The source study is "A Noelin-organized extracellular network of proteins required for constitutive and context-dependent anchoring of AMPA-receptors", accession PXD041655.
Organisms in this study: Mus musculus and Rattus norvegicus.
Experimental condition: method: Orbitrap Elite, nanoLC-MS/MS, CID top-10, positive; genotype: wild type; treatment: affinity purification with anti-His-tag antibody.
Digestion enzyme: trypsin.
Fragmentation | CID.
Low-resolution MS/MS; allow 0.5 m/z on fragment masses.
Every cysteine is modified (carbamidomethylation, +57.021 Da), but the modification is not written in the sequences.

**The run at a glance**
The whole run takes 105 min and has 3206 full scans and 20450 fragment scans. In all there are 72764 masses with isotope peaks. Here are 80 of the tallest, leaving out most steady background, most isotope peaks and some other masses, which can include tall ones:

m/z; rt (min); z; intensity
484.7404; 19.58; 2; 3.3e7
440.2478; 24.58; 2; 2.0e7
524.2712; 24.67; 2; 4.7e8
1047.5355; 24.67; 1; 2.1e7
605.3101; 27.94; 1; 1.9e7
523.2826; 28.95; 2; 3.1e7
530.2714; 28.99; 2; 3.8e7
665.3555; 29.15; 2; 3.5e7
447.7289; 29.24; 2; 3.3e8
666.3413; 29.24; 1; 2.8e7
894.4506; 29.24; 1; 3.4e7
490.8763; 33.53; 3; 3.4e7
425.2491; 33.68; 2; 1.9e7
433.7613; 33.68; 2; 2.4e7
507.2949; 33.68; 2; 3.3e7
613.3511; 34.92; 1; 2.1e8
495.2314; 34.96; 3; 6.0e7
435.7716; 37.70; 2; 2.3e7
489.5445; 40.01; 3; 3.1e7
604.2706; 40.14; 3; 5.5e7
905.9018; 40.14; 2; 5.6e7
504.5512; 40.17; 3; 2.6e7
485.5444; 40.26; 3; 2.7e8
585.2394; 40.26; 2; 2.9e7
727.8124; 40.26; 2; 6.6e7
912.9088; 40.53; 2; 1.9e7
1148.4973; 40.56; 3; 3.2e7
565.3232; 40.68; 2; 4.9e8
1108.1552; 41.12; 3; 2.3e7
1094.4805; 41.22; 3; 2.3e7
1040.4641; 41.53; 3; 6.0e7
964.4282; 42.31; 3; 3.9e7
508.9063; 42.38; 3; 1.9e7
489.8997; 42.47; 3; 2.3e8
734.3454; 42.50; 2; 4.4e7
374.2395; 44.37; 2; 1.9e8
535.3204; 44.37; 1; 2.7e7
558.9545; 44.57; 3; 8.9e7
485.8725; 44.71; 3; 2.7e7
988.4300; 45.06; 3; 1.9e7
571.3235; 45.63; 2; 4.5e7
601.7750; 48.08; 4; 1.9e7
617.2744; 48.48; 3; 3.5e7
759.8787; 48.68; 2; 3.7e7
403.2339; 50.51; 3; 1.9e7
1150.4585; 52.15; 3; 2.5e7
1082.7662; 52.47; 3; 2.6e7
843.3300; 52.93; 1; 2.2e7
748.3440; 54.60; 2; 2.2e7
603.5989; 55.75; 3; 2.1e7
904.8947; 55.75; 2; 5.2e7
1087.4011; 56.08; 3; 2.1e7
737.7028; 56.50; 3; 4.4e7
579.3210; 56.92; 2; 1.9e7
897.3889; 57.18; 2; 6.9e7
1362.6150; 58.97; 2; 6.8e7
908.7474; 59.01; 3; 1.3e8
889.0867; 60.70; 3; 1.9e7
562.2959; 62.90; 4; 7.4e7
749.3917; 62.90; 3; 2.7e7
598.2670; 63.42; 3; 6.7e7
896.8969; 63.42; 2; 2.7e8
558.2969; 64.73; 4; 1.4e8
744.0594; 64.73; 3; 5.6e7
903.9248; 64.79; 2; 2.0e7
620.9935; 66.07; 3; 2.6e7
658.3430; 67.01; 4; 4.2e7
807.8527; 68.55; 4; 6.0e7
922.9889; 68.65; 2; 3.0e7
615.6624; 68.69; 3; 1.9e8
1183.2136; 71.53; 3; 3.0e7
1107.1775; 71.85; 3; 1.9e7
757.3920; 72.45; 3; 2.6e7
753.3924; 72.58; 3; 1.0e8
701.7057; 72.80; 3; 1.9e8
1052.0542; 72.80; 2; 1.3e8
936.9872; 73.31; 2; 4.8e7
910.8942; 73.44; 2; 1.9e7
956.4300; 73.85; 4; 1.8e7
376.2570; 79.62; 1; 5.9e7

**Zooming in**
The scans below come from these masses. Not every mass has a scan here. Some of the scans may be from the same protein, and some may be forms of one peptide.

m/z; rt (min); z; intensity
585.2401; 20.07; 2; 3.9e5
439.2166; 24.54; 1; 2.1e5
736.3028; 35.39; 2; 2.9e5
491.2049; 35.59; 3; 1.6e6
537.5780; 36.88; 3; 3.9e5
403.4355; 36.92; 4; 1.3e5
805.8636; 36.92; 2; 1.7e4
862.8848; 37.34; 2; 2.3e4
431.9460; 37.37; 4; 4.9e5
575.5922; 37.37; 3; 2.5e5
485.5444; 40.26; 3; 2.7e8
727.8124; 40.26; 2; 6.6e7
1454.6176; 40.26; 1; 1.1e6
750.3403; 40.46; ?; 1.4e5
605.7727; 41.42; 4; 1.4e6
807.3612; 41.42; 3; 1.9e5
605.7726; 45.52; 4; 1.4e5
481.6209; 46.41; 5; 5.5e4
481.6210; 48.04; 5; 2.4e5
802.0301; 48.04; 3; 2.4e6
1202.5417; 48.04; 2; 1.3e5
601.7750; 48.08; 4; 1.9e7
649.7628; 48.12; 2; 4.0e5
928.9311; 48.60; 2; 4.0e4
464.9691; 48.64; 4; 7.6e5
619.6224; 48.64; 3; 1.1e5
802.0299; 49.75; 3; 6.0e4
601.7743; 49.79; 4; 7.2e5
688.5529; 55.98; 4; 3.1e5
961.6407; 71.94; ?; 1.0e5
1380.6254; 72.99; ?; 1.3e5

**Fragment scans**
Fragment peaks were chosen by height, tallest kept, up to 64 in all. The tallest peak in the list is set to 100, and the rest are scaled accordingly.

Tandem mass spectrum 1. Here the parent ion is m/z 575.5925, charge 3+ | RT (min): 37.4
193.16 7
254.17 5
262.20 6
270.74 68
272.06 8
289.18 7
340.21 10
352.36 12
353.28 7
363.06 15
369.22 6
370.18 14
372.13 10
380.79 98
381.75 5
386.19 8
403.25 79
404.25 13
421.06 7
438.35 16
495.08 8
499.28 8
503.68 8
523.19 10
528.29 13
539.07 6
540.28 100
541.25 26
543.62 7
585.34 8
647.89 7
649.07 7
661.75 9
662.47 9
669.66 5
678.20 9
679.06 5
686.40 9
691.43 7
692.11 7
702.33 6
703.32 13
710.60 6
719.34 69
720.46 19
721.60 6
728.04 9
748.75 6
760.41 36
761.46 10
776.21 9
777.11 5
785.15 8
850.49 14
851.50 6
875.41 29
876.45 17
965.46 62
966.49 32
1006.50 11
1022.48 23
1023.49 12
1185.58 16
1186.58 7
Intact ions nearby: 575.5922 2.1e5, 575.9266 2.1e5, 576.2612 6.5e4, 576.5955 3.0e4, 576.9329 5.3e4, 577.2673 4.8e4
Annotated peaks: y4 (540.28) | y6(2+) (380.79) | y3 (403.25) | y4(2+) (270.74) | b7 (965.46) | y6 (760.41) | b7 iso1 (966.49) | y7 (875.41) | y4 iso1 (541.25) | b8 (1022.48) | y7 iso1 (876.45) | y7(2+) (438.35) | b9 (1185.58) | b3 (370.18) | b6 (850.49) | a4 (528.29) | y5 (703.32) | y3 iso1 (404.25) | b8 iso1 (1023.49) | y8 (1006.50) | y4-NH3 (523.19) | y6 iso1 (761.46) | b10(2+) (661.75) | b12(2+) (776.21) | y10(2+) (678.20) | y5-NH3 (686.40) | y11(2+) (728.04) | y8(2+) (503.68) | y3-NH3 (386.19) | y9(2+) (585.34) | a5 (691.43) | y2 (289.18) | b9 iso1 (1186.58) | b6 iso1 (851.50) | b5-NH3 (702.33)
Putative peptide: NRVWYMDGYHNNR
How sure: secure, 99%
Other candidates: none
Protein: Noelin (Olfm1, O88998)

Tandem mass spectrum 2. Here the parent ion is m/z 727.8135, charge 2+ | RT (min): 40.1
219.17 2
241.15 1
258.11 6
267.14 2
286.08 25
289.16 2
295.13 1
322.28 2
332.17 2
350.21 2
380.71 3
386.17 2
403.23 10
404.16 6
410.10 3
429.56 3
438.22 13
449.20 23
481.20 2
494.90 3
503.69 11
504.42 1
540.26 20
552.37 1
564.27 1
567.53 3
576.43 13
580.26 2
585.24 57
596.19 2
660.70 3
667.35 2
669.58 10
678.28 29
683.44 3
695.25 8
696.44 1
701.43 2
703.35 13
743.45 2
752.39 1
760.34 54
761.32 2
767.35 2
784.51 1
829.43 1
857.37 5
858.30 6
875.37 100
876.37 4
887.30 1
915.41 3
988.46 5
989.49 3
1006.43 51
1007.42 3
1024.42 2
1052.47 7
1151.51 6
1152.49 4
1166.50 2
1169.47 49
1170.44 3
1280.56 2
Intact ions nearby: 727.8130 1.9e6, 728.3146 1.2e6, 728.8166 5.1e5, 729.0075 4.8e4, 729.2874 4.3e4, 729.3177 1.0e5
Against scan 1, this peptide measures about 270.14 Da lighter. The peaks in common include that scan's y6, y6(2+), y7, y7(2+), y8, y8(2+), y9(2+) and y10(2+). Shifted by that mass: scan 1's b6 to 580.26 (b4 here), b7 to 695.25 (b5 here), b9 to 915.41 (b7 here).
Annotated peaks: y7 (875.37) | y9(2+) (585.24) | y6 (760.34) | y8 (1006.43) | y9 (1169.47) | y10(2+) (678.28) | b2 (286.08) | b3 (449.20) | y4 (540.26) | y9-H2O(2+) (576.43) | y5 (703.35) | y7(2+) (438.22) | y8(2+) (503.69) | y3 (403.23) | b5 (695.25) | b8 (1052.47) | a2 (258.11) | y9-H2O (1151.51) | y7-NH3 (858.30) | y8-H2O (988.46) | y7-H2O (857.37) | y7 iso1 (876.37) | b7 (915.41) | y9 iso1 (1170.44) | y6(2+) (380.71) | y8 iso1 (1007.42) | y8-H2O iso1 (989.49) | b9 (1166.50) | y6-NH3 (743.45) | y6 iso1 (761.32) | y2 (289.16) | b4 (580.26) | b10 (1280.56) | b5 iso1 (696.44)
Putative peptide: VWYMDGYHNNR
How sure: secure, 99%
Other candidates: none
Protein: Noelin (Olfm1, O88998)

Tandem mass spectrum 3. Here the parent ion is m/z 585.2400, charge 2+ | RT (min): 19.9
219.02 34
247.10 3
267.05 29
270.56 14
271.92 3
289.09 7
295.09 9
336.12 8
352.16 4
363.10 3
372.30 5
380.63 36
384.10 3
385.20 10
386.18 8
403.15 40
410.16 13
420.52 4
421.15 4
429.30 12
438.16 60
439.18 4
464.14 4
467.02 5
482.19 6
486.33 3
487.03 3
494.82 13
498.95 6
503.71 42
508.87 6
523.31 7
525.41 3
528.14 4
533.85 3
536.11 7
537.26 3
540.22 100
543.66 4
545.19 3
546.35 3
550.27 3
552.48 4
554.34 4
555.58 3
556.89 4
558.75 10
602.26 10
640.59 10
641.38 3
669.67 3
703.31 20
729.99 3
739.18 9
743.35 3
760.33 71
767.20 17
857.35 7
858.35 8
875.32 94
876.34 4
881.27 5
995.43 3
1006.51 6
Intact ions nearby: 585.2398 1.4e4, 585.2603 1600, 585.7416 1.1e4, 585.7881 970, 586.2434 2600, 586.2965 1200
Relative to scan 2, this peptide measures about 285.15 Da lighter. Recurring here: scan 2's y4, y5, y6, y6(2+), y7, y7(2+), y8 and y8(2+). Moved by the same mass: scan 2's b4 to 295.09 (b2 here), b5 to 410.16 (b3 here), b8 to 767.20 (b6 here), b9 to 881.27 (b7 here), b10 to 995.43 (b8 here).
Annotated peaks: y4 (540.22) | y7 (875.32) | y6 (760.33) | y7(2+) (438.16) | y8(2+) (503.71) | y3 (403.15) | y6(2+) (380.63) | a2 (267.05) | y5 (703.31) | b6 (767.20) | y4(2+) (270.56) | y8-H2O(2+) (494.82) | b3 (410.16) | y7-H2O(2+) (429.30) | a5 (602.26) | y3-H2O (385.20) | b2 (295.09) | y7-NH3 (858.35) | y2 (289.09) | y7-H2O (857.35) | y8 (1006.51) | b7 (881.27) | y5(2+) (352.16) | y7 iso1 (876.34) | y6-NH3 (743.35) | b8 (995.43)
Putative peptide: YMDGYHNNR
How sure: secure, 99%
Other candidates: none
Protein: Noelin (Olfm1, O88998)

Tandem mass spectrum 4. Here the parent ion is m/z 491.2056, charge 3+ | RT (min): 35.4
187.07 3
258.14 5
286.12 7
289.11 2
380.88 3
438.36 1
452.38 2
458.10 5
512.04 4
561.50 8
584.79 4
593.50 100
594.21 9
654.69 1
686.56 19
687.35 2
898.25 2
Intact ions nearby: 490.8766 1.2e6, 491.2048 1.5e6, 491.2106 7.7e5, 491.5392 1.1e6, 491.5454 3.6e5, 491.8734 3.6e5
Relative to scan 2, this peptide measures about 16.98 Da heavier. Recurring here: that scan's b2 and y2. Moved by the same mass, divided by the ion's charge: scan 2's y8(2+) to 512.04, y9(2+) to 593.50, y10(2+) to 686.56.
Annotated peaks: y9(2+) (593.50) | y10(2+) (686.56) | b2 (286.12) | a2 (258.14) | y9-H2O(2+) (584.79) | y8(2+) (512.04) | y2 (289.11)
Putative peptide: VWYM(+15.99)DGYHN(+0.98)NR
How sure: favoured, 80%
Other candidates: VWYM(+15.99)DGYHNN(+0.98)R (outside chance, 10%)
Too few site-determining ions to place the modification firmly.
Protein: Noelin (Olfm1, O88998)

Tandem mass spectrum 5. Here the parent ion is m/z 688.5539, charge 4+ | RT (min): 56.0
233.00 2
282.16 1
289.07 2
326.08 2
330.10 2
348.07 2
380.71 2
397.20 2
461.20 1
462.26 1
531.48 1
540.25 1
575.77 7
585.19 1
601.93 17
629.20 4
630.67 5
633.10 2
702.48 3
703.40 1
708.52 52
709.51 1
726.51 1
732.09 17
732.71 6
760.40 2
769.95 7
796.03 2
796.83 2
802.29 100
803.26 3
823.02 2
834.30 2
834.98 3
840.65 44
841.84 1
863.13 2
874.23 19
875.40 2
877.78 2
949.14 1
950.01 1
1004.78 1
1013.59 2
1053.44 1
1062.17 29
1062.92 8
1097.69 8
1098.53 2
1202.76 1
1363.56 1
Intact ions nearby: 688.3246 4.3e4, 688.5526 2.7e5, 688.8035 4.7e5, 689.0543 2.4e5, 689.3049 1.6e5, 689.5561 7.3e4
Annotated peaks: y20(3+) (802.29) | y17(3+) (708.52) | y21(3+) (840.65) | y17(2+) (1062.17) | y22(3+) (874.23) | y18(3+) (732.09) | y18(2+) or b19-H2O(2+) (1097.69) | y19(3+) (769.95) | y13(3+) (575.77) | b6 (629.20) | y6(2+) (380.71) | y15(3+) (633.10) | y13(2+) (863.13)
Putative peptide: MTDPLAPEGDNRVWYMDGYHNNR
How sure: secure, 99%
Other candidates: none
Protein: Noelin (Olfm1, O88998)

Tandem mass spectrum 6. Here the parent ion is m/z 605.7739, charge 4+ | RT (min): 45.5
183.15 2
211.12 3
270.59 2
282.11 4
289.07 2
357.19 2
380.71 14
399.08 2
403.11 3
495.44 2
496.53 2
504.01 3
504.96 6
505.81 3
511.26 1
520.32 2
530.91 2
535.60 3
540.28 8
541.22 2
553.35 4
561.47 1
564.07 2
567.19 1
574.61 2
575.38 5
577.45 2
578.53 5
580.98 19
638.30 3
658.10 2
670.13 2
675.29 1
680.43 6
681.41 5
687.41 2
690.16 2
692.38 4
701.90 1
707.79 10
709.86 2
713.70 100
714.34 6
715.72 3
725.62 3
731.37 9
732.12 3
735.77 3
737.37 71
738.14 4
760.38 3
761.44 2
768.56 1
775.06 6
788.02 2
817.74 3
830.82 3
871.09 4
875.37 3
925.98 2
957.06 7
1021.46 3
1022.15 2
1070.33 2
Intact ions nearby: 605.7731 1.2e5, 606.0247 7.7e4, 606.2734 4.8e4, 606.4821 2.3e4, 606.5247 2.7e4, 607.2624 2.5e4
Relative to scan 1, this peptide measures about 695.31 Da heavier. Recurring here: scan 1's y3, y4, y6, y6(2+) and y7.
Annotated peaks: y17(3+) (713.70) | y18(3+) (737.37) | y13(3+) (580.98) | y6(2+) (380.71) | y17-H2O(3+) (707.79) | y18-H2O(3+) (731.37) | y4 (540.28) | y15(2+) (957.06) | b7 (680.43) | y13(2+) (871.09) | b3 (282.11) | y3 (403.11) | y7 (875.37) | y6 (760.38) | y11(2+) (735.77) | b2 (211.12) | b14(2+) (830.82) | y16(2+) (1021.46) | a2 (183.15) | y6 iso1 (761.44) | y4 iso1 (541.22)
Putative peptide: PLAPEGDNRVWYM(+15.99)DGYHNNR
How sure: probable, 90%
Other candidates: PLAPEGDNRVW(+15.99)YMDGYHNNR (outside chance, 5%)
Too few site-determining ions to place the modification firmly.
Protein: Noelin (Olfm1, O88998)

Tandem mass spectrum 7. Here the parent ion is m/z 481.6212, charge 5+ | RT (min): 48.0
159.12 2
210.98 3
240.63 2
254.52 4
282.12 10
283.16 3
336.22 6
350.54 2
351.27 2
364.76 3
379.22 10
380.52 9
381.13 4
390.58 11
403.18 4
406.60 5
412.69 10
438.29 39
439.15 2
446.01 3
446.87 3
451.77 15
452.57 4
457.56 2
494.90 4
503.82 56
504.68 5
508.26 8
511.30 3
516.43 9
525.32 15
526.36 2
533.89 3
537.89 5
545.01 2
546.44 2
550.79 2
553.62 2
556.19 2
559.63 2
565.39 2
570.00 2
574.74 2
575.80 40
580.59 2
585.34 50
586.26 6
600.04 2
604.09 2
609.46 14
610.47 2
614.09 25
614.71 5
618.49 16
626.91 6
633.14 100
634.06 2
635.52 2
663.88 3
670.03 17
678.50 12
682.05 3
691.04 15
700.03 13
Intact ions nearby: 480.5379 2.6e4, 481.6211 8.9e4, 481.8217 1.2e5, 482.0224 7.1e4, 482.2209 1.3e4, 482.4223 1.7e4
Compared with scan 6, this peptide measures about 16.00 Da lighter. Shared peaks include scan 6's b2, b3 and y3. Moved by the same mass, divided by the ion's charge: scan 6's y13(3+) to 575.80.
Annotated peaks: y15(3+) (633.14) | y8(2+) (503.82) | y9(2+) (585.34) | y13(3+) (575.80) | y7(2+) (438.29) | y14(3+) (614.09) | b11(2+) (618.49) | b10(2+) (525.32) | b12-H2O(2+) (691.04) | b11-H2O(2+) (609.46) | b12(2+) (700.03) | y10(2+) (678.50) | b4 (379.22) | b3 (282.12) | b10-H2O(2+) (516.43) | b5 (508.26) | y3 (403.18) | b2 (210.98) | imm W (159.12)
Putative peptide: PLAPEGDNRVWYMDGYHNNR
How sure: secure, 99%
Other candidates: none
Protein: Noelin (Olfm1, O88998)

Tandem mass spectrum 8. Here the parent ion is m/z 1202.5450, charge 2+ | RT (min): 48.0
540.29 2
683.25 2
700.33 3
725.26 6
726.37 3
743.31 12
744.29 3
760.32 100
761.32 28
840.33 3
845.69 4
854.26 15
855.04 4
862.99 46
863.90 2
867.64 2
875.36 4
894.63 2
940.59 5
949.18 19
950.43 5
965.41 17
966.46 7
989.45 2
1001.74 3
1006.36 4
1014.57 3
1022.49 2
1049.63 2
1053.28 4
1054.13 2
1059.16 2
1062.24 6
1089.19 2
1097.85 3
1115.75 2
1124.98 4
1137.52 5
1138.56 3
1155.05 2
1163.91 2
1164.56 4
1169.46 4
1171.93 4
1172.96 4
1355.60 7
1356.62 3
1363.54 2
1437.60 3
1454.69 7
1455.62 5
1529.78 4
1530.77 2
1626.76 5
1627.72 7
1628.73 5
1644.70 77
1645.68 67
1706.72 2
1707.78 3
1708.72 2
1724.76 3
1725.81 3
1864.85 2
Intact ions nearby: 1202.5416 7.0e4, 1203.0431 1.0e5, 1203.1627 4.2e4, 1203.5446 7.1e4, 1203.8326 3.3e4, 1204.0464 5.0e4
Relative to scan 6, this peptide measures about 15.99 Da lighter. The peaks in common include scan 6's y4, y6 and y7. Moved by the same mass, divided by the ion's charge: scan 6's y13(2+) to 862.99, y15(2+) to 949.18.
Annotated peaks: y6 (760.32) | b14 (1644.70) | b14 iso1 (1645.68) | y13(2+) (862.99) | y6 iso1 (761.32) | y15(2+) (949.18) | y13-H2O(2+) or y13-NH3(2+) (854.26) | y6-NH3 (743.31) | y10 (1355.60) | y11 (1454.69) | b14-NH3 (1627.72) | b14-H2O (1626.76) | y11 iso1 (1455.62) | b9 (950.43) | b14-NH3 iso1 (1628.73) | y7 (875.36) | b13 (1529.78) | y9 (1169.46) | y8 (1006.36) | y13 (1724.76) | y10 iso1 (1356.62) | y6-NH3 iso1 (744.29) | y13-NH3 (1707.78) | y11-NH3 (1437.60) | y13 iso1 (1725.81) | b13 iso1 (1530.77) | y13-NH3 iso1 (1708.72) | y4 (540.29) | y8-NH3 (989.45) | y13-H2O (1706.72) | b16 (1864.85) | b10 (1049.63)
Putative peptide: PLAPEGDNRVWYMDGYHNNR
How sure: secure, 99%
Other candidates: none
Protein: Noelin (Olfm1, O88998)

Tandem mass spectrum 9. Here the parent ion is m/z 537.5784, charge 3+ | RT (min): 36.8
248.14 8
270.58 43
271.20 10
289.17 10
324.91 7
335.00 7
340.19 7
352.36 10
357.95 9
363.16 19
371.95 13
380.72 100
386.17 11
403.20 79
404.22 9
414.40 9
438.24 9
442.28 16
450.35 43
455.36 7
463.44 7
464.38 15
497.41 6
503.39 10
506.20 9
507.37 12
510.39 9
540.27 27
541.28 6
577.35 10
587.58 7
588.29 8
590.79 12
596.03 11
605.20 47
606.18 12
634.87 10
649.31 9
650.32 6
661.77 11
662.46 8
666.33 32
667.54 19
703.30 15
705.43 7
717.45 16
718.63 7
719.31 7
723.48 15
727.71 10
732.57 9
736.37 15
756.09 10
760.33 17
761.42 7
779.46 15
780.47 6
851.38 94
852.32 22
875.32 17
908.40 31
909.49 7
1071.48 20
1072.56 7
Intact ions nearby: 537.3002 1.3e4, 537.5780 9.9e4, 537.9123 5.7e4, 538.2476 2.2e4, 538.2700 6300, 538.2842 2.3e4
Compared with scan 1, the neutral mass is about 114.04 Da lighter. Recurring here: scan 1's y4, y4(2+), y5, y6, y6(2+), y7, y7(2+) and y11(2+). Shifted by that mass: scan 1's b6 to 736.37 (b5 here), b7 to 851.38 (b6 here), b8 to 908.40 (b7 here), b9 to 1071.48 (b8 here).
Annotated peaks: y6(2+) (380.72) | b6 (851.38) | y3 (403.20) | b9(2+) or b4 (605.20) | y4(2+) (270.58) | b7 (908.40) | y4 (540.27) | b6 iso1 (852.32) | b8 (1071.48) | y7 (875.32) | y6 (760.33) | b3 (442.28) | y5 (703.30) | b5 (736.37) | y3-NH3 (386.17) | b10(2+) (661.77) | y2-H2O (271.20) | y2 (289.17) | a4 (577.35) | y5(2+) (352.36) | y11(2+) (727.71) | y7(2+) (438.24) | y3 iso1 (404.22) | b4-NH3 (588.29) | b8 iso1 (1072.56) | b7 iso1 (909.49) | y6 iso1 (761.42) | y4 iso1 (541.28)
Putative peptide: RVWYMDGYHNNR
How sure: secure, 99%
Other candidates: none
Protein: Noelin (Olfm1, O88998)

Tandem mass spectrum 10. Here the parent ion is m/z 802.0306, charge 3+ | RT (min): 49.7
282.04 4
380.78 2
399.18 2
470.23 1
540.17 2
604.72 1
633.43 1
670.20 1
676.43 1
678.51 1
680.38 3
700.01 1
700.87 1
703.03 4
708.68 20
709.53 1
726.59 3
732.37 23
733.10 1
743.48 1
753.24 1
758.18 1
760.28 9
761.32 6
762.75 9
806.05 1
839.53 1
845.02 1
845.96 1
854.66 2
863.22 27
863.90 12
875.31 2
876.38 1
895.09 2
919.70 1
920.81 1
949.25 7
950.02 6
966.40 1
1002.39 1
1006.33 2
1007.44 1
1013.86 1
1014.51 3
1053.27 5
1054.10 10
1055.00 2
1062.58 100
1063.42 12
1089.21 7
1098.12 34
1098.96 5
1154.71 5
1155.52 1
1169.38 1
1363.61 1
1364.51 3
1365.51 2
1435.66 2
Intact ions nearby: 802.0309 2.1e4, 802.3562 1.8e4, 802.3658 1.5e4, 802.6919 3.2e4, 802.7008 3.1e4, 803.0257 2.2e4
The same neutral mass as scan 8, at another charge, but 2 min later. Shared peaks include scan 8's y4, y6, y7, y13(2+) and y15(2+).
Annotated peaks: y13(2+) (863.22) | y18(3+) (732.37) | y17(3+) (708.68) | y6 (760.28) | y15(2+) (949.25) | b3 (282.04) | b7 (680.38) | y7 (875.31) | y4 (540.17) | y7 iso1 (876.38)
Putative peptide: PLAPEGDNRVWYMDGYHNNR
How sure: secure, 99%
Other candidates: none
Protein: Noelin (Olfm1, O88998)

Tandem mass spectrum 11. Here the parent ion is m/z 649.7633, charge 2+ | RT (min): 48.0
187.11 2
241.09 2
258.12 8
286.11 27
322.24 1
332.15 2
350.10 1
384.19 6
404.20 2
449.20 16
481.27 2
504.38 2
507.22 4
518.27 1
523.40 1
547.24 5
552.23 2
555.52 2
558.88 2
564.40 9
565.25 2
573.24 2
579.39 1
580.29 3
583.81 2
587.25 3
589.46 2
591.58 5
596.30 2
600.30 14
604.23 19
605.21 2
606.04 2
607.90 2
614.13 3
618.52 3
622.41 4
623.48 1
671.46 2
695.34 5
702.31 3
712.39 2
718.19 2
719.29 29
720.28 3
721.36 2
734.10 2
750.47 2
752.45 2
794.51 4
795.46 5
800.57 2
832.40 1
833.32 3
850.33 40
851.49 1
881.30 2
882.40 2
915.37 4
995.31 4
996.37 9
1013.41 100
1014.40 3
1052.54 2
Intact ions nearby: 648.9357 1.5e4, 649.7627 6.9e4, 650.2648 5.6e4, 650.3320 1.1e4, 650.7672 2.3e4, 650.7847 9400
Relative to scan 2, the neutral mass is about 156.10 Da lighter. Shared peaks include that scan's b2, b3, b4, b5, b7 and b8. Shifted by that mass: that scan's y4 to 384.19 (y3 here), y5 to 547.24 (y4 here), y6 to 604.23 (y5 here), y7 to 719.29 (y6 here), y8 to 850.33 (y7 here).
Annotated peaks: y8 (1013.41) | y7 (850.33) | y6 (719.29) | b2 (286.11) | y5 (604.23) | b3 (449.20) | y9(2+) (600.30) | y8-NH3 (996.37) | a2 (258.12) | y3 (384.19) | b5 (695.34) | y4 (547.24) | b7 (915.37) | y8(2+) (507.22) | y8-H2O (995.31) | y6 iso1 (720.28) | b4 (580.29) | y8 iso1 (1014.40) | y7-NH3 (833.32) | y6-NH3 (702.31) | y5-NH3 (587.25) | a4 (552.23) | b8 (1052.54) | b6 (752.45) | y5 iso1 (605.21) | y7 iso1 (851.49)
Putative peptide: VWYMDGYHNN
How sure: secure, 99%
Other candidates: none
Protein: Noelin (Olfm1, O88998)

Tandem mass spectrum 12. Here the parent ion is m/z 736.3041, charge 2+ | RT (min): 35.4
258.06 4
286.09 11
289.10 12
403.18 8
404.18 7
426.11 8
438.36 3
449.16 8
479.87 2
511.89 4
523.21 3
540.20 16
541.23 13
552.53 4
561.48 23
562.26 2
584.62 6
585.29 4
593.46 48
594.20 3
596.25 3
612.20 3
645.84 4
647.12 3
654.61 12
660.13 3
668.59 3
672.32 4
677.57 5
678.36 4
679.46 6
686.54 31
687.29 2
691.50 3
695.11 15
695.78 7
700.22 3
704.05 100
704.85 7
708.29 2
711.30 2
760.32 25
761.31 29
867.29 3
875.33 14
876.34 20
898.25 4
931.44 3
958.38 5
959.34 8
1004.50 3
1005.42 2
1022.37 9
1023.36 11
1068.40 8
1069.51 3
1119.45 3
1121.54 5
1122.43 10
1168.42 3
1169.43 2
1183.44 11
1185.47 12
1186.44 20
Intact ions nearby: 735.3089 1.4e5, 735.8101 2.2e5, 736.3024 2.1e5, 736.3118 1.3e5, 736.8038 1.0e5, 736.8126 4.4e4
Against scan 2, the neutral mass is about 16.98 Da heavier. The peaks in common include scan 2's b2, b3 and y2. Moved by the same mass, divided by the ion's charge: that scan's b9 to 1183.44, y8 to 1023.36, y9 to 1186.44, y9(2+) to 593.46, y10(2+) to 686.54.
Annotated peaks: y5 (704.05) | y9(2+) (593.46) | y10(2+) (686.54) | y6 (761.31) | y9 (1186.44) | y7 (876.34) | y4 (541.23) | y2 (289.10) | y8 (1023.36) | b9 (1183.44) | b2 (286.09) | b8 (1068.40) | b3 (449.16) | y3 (404.18) | a2 (258.06) | b4 (596.25) | b8 iso1 (1069.51) | y9-H2O (1168.42) | b7 (931.44) | y4-H2O (523.21) | b5 (711.30)
Putative peptide: VWYM(+15.99)DGYHN(+0.98)NR
How sure: secure, 98%
Other candidates: none
Protein: Noelin (Olfm1, O88998)

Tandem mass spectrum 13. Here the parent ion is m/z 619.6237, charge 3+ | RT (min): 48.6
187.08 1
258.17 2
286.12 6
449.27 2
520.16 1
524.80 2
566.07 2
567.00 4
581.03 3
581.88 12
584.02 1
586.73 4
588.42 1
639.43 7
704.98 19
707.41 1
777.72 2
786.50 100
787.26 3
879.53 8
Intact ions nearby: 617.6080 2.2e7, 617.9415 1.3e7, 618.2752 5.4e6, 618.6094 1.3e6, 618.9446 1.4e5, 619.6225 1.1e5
Compared with scan 2, this peptide measures about 402.24 Da heavier. The peaks in common include that scan's b2 and b3. Shifted by that mass, divided by the ion's charge: that scan's y6(2+) to 581.88 (y9(2+) here), y7(2+) to 639.43 (y10(2+) here), y8(2+) to 704.98 (y11(2+) here), y9(2+) to 786.50 (y12(2+) here), y10(2+) to 879.53 (y13(2+) here).
Annotated peaks: y12(2+) (786.50) | y11(2+) (704.98) | y9(2+) (581.88) | y13(2+) (879.53) | y10(2+) (639.43) | b2 (286.12) | y13(3+) (586.73) | a2 (258.17) | y12(3+) (524.80) | b3 (449.27)
Putative peptide: VWYMDGYHNNRFVR
How sure: probable, 90%
Other candidates: none
Protein: Noelin (Olfm1, O88998)

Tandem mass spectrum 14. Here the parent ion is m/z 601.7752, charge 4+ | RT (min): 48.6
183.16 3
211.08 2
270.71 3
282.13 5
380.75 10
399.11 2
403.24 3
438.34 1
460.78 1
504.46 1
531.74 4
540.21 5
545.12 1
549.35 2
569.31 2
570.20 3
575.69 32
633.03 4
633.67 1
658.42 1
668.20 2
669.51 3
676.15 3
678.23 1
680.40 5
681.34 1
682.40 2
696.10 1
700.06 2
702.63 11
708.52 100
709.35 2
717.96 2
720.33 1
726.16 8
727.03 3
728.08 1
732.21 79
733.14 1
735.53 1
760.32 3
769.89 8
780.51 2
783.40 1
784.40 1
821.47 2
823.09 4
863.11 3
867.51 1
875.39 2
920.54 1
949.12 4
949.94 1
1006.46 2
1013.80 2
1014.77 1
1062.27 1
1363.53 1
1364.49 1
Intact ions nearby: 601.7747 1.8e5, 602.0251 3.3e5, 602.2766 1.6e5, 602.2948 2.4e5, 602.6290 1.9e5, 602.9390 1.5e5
The same neutral mass as scan 10, in a different charge state. Shared peaks include scan 10's b7, y4, y6, y7, y13(2+), y15(2+), y17(3+) and y18(3+).
Annotated peaks: y17(3+) (708.52) | y18(3+) (732.21) | y13(3+) (575.69) | y17-H2O(3+) or y17-NH3(3+) (702.63) | y6(2+) (380.75) | y19(3+) (769.89) | y4 (540.21) | b7 (680.40) | b3 (282.13) | y15(2+) (949.12) | b14(2+) (823.09) | y15(3+) (633.03) | y16(3+) (676.15) | y13(2+) (863.11) | y3 (403.24) | y4(2+) (270.71) | y6 (760.32) | a2 (183.16) | y7 (875.39) | b2 (211.08) | b7 iso1 (681.34)
Putative peptide: PLAPEGDNRVWYMDGYHNNR
How sure: secure, 99%
Other candidates: none
Protein: Noelin (Olfm1, O88998)

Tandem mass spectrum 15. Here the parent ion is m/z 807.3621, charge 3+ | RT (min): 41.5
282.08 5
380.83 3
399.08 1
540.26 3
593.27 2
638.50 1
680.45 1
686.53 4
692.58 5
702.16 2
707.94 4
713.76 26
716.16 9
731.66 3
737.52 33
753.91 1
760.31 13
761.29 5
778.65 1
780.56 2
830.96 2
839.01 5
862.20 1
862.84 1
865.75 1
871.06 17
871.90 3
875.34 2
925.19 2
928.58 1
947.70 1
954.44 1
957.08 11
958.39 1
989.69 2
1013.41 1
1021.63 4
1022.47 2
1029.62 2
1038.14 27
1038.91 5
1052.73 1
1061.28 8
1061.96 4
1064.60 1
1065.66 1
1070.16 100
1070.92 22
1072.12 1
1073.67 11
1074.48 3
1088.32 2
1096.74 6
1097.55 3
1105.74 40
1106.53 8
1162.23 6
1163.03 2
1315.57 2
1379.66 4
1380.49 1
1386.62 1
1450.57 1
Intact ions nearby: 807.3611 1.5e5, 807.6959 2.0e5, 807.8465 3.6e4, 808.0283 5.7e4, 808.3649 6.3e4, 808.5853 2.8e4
Same neutral mass as scan 6, in a different charge state, but 4 min earlier. The peaks in common include scan 6's y4, y6, y6(2+), y13(2+), y15(2+), y16(2+), y17(3+) and y18(3+).
Annotated peaks: y17(2+) (1070.16) | y18(2+) (1105.74) | y18(3+) (737.52) | y17(3+) (713.76) | y13(2+) (871.06) | y6 (760.31) | y15(2+) (957.08) | y17-H2O(2+) or y17-NH3(2+) (1061.28) | y19(2+) (1162.23) | y6 iso1 (761.29) | b3 (282.08) | y16(2+) (1021.63) | y10(2+) (686.53) | y4 (540.26) | y6(2+) (380.83)
Putative peptide: PLAPEGDNRVWYM(+15.99)DGYHNNR
How sure: secure, 99%
Other candidates: none
Protein: Noelin (Olfm1, O88998)

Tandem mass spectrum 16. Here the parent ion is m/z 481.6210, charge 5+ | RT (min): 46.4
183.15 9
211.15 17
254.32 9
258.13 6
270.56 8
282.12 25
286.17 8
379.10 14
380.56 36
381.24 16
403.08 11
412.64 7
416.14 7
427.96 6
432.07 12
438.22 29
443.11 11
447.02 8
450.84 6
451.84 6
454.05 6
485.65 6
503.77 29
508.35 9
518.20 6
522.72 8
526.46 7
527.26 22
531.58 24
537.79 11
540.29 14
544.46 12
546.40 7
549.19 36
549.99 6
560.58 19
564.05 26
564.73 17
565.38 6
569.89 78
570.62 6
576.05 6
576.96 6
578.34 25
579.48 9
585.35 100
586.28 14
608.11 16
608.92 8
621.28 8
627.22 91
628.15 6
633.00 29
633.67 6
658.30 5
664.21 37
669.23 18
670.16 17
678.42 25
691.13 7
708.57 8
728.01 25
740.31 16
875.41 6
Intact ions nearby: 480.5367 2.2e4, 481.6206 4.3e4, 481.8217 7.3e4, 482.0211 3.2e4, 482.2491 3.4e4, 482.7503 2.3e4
The same precursor as scan 7, but 2 min earlier. The peaks in common include that scan's b3, b4, b5, y3, y7(2+), y8(2+), y9(2+) and y10(2+).
Annotated peaks: y9(2+) (585.35) | y6(2+) (380.56) | y8(2+) (503.77) | y7(2+) (438.22) | b3 (282.12) | y11(2+) (728.01) | y10(2+) (678.42) | b2 (211.15) | b4 (379.10) | y4 (540.29) | y12(3+) (537.79) | y3 (403.08) | b5 (508.35) | a2 (183.15) | y17(3+) (708.57) | y7 (875.41) | b6 (565.38)
Putative peptide: PLAPEGDNRVWYMDGYHNNR
How sure: secure, 99%
Other candidates: none
Protein: Noelin (Olfm1, O88998)

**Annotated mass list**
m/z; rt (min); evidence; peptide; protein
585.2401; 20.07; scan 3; YMDGYHNNR; Olfm1
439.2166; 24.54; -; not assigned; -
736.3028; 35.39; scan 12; VWYM(+15.99)DGYHN(+0.98)NR; Olfm1
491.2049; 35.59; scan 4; VWYM(+15.99)DGYHN(+0.98)NR (site uncertain); Olfm1
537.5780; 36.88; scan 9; RVWYMDGYHNNR; Olfm1
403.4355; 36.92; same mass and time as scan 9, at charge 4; RVWYMDGYHNNR; Olfm1
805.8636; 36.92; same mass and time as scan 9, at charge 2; RVWYMDGYHNNR; Olfm1
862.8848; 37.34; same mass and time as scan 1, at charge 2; NRVWYMDGYHNNR; Olfm1
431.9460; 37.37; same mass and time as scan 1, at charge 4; NRVWYMDGYHNNR; Olfm1
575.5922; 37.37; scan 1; NRVWYMDGYHNNR; Olfm1
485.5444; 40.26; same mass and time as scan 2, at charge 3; VWYMDGYHNNR; Olfm1
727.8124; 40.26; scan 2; VWYMDGYHNNR; Olfm1
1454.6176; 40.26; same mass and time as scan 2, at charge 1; VWYMDGYHNNR; Olfm1
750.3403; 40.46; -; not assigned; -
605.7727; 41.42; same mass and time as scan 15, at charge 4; PLAPEGDNRVWYM(+15.99)DGYHNNR; Olfm1
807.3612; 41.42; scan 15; PLAPEGDNRVWYM(+15.99)DGYHNNR; Olfm1
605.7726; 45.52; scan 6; PLAPEGDNRVWYM(+15.99)DGYHNNR (site uncertain); Olfm1
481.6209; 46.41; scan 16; PLAPEGDNRVWYMDGYHNNR; Olfm1
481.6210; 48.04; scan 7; PLAPEGDNRVWYMDGYHNNR; Olfm1
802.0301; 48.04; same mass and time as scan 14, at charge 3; PLAPEGDNRVWYMDGYHNNR; Olfm1
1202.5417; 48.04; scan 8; PLAPEGDNRVWYMDGYHNNR; Olfm1
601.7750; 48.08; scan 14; PLAPEGDNRVWYMDGYHNNR; Olfm1
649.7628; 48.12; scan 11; VWYMDGYHNN; Olfm1
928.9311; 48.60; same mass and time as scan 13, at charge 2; VWYMDGYHNNRFVR; Olfm1
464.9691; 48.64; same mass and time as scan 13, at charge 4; VWYMDGYHNNRFVR; Olfm1
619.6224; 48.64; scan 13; VWYMDGYHNNRFVR; Olfm1
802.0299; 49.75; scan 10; PLAPEGDNRVWYMDGYHNNR; Olfm1
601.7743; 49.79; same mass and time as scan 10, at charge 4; PLAPEGDNRVWYMDGYHNNR; Olfm1
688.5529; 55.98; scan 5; MTDPLAPEGDNRVWYMDGYHNNR; Olfm1
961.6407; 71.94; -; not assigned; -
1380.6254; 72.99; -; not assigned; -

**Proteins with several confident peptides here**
- Scans 1, 2, 3, 4, 5, 6, 7, 8, 9, 10, 11, 12, 13, 14, 15 and 16: 8 peptides of Noelin (Olfm1, O88998). These scans cover residues 250-275 of its 485 residues.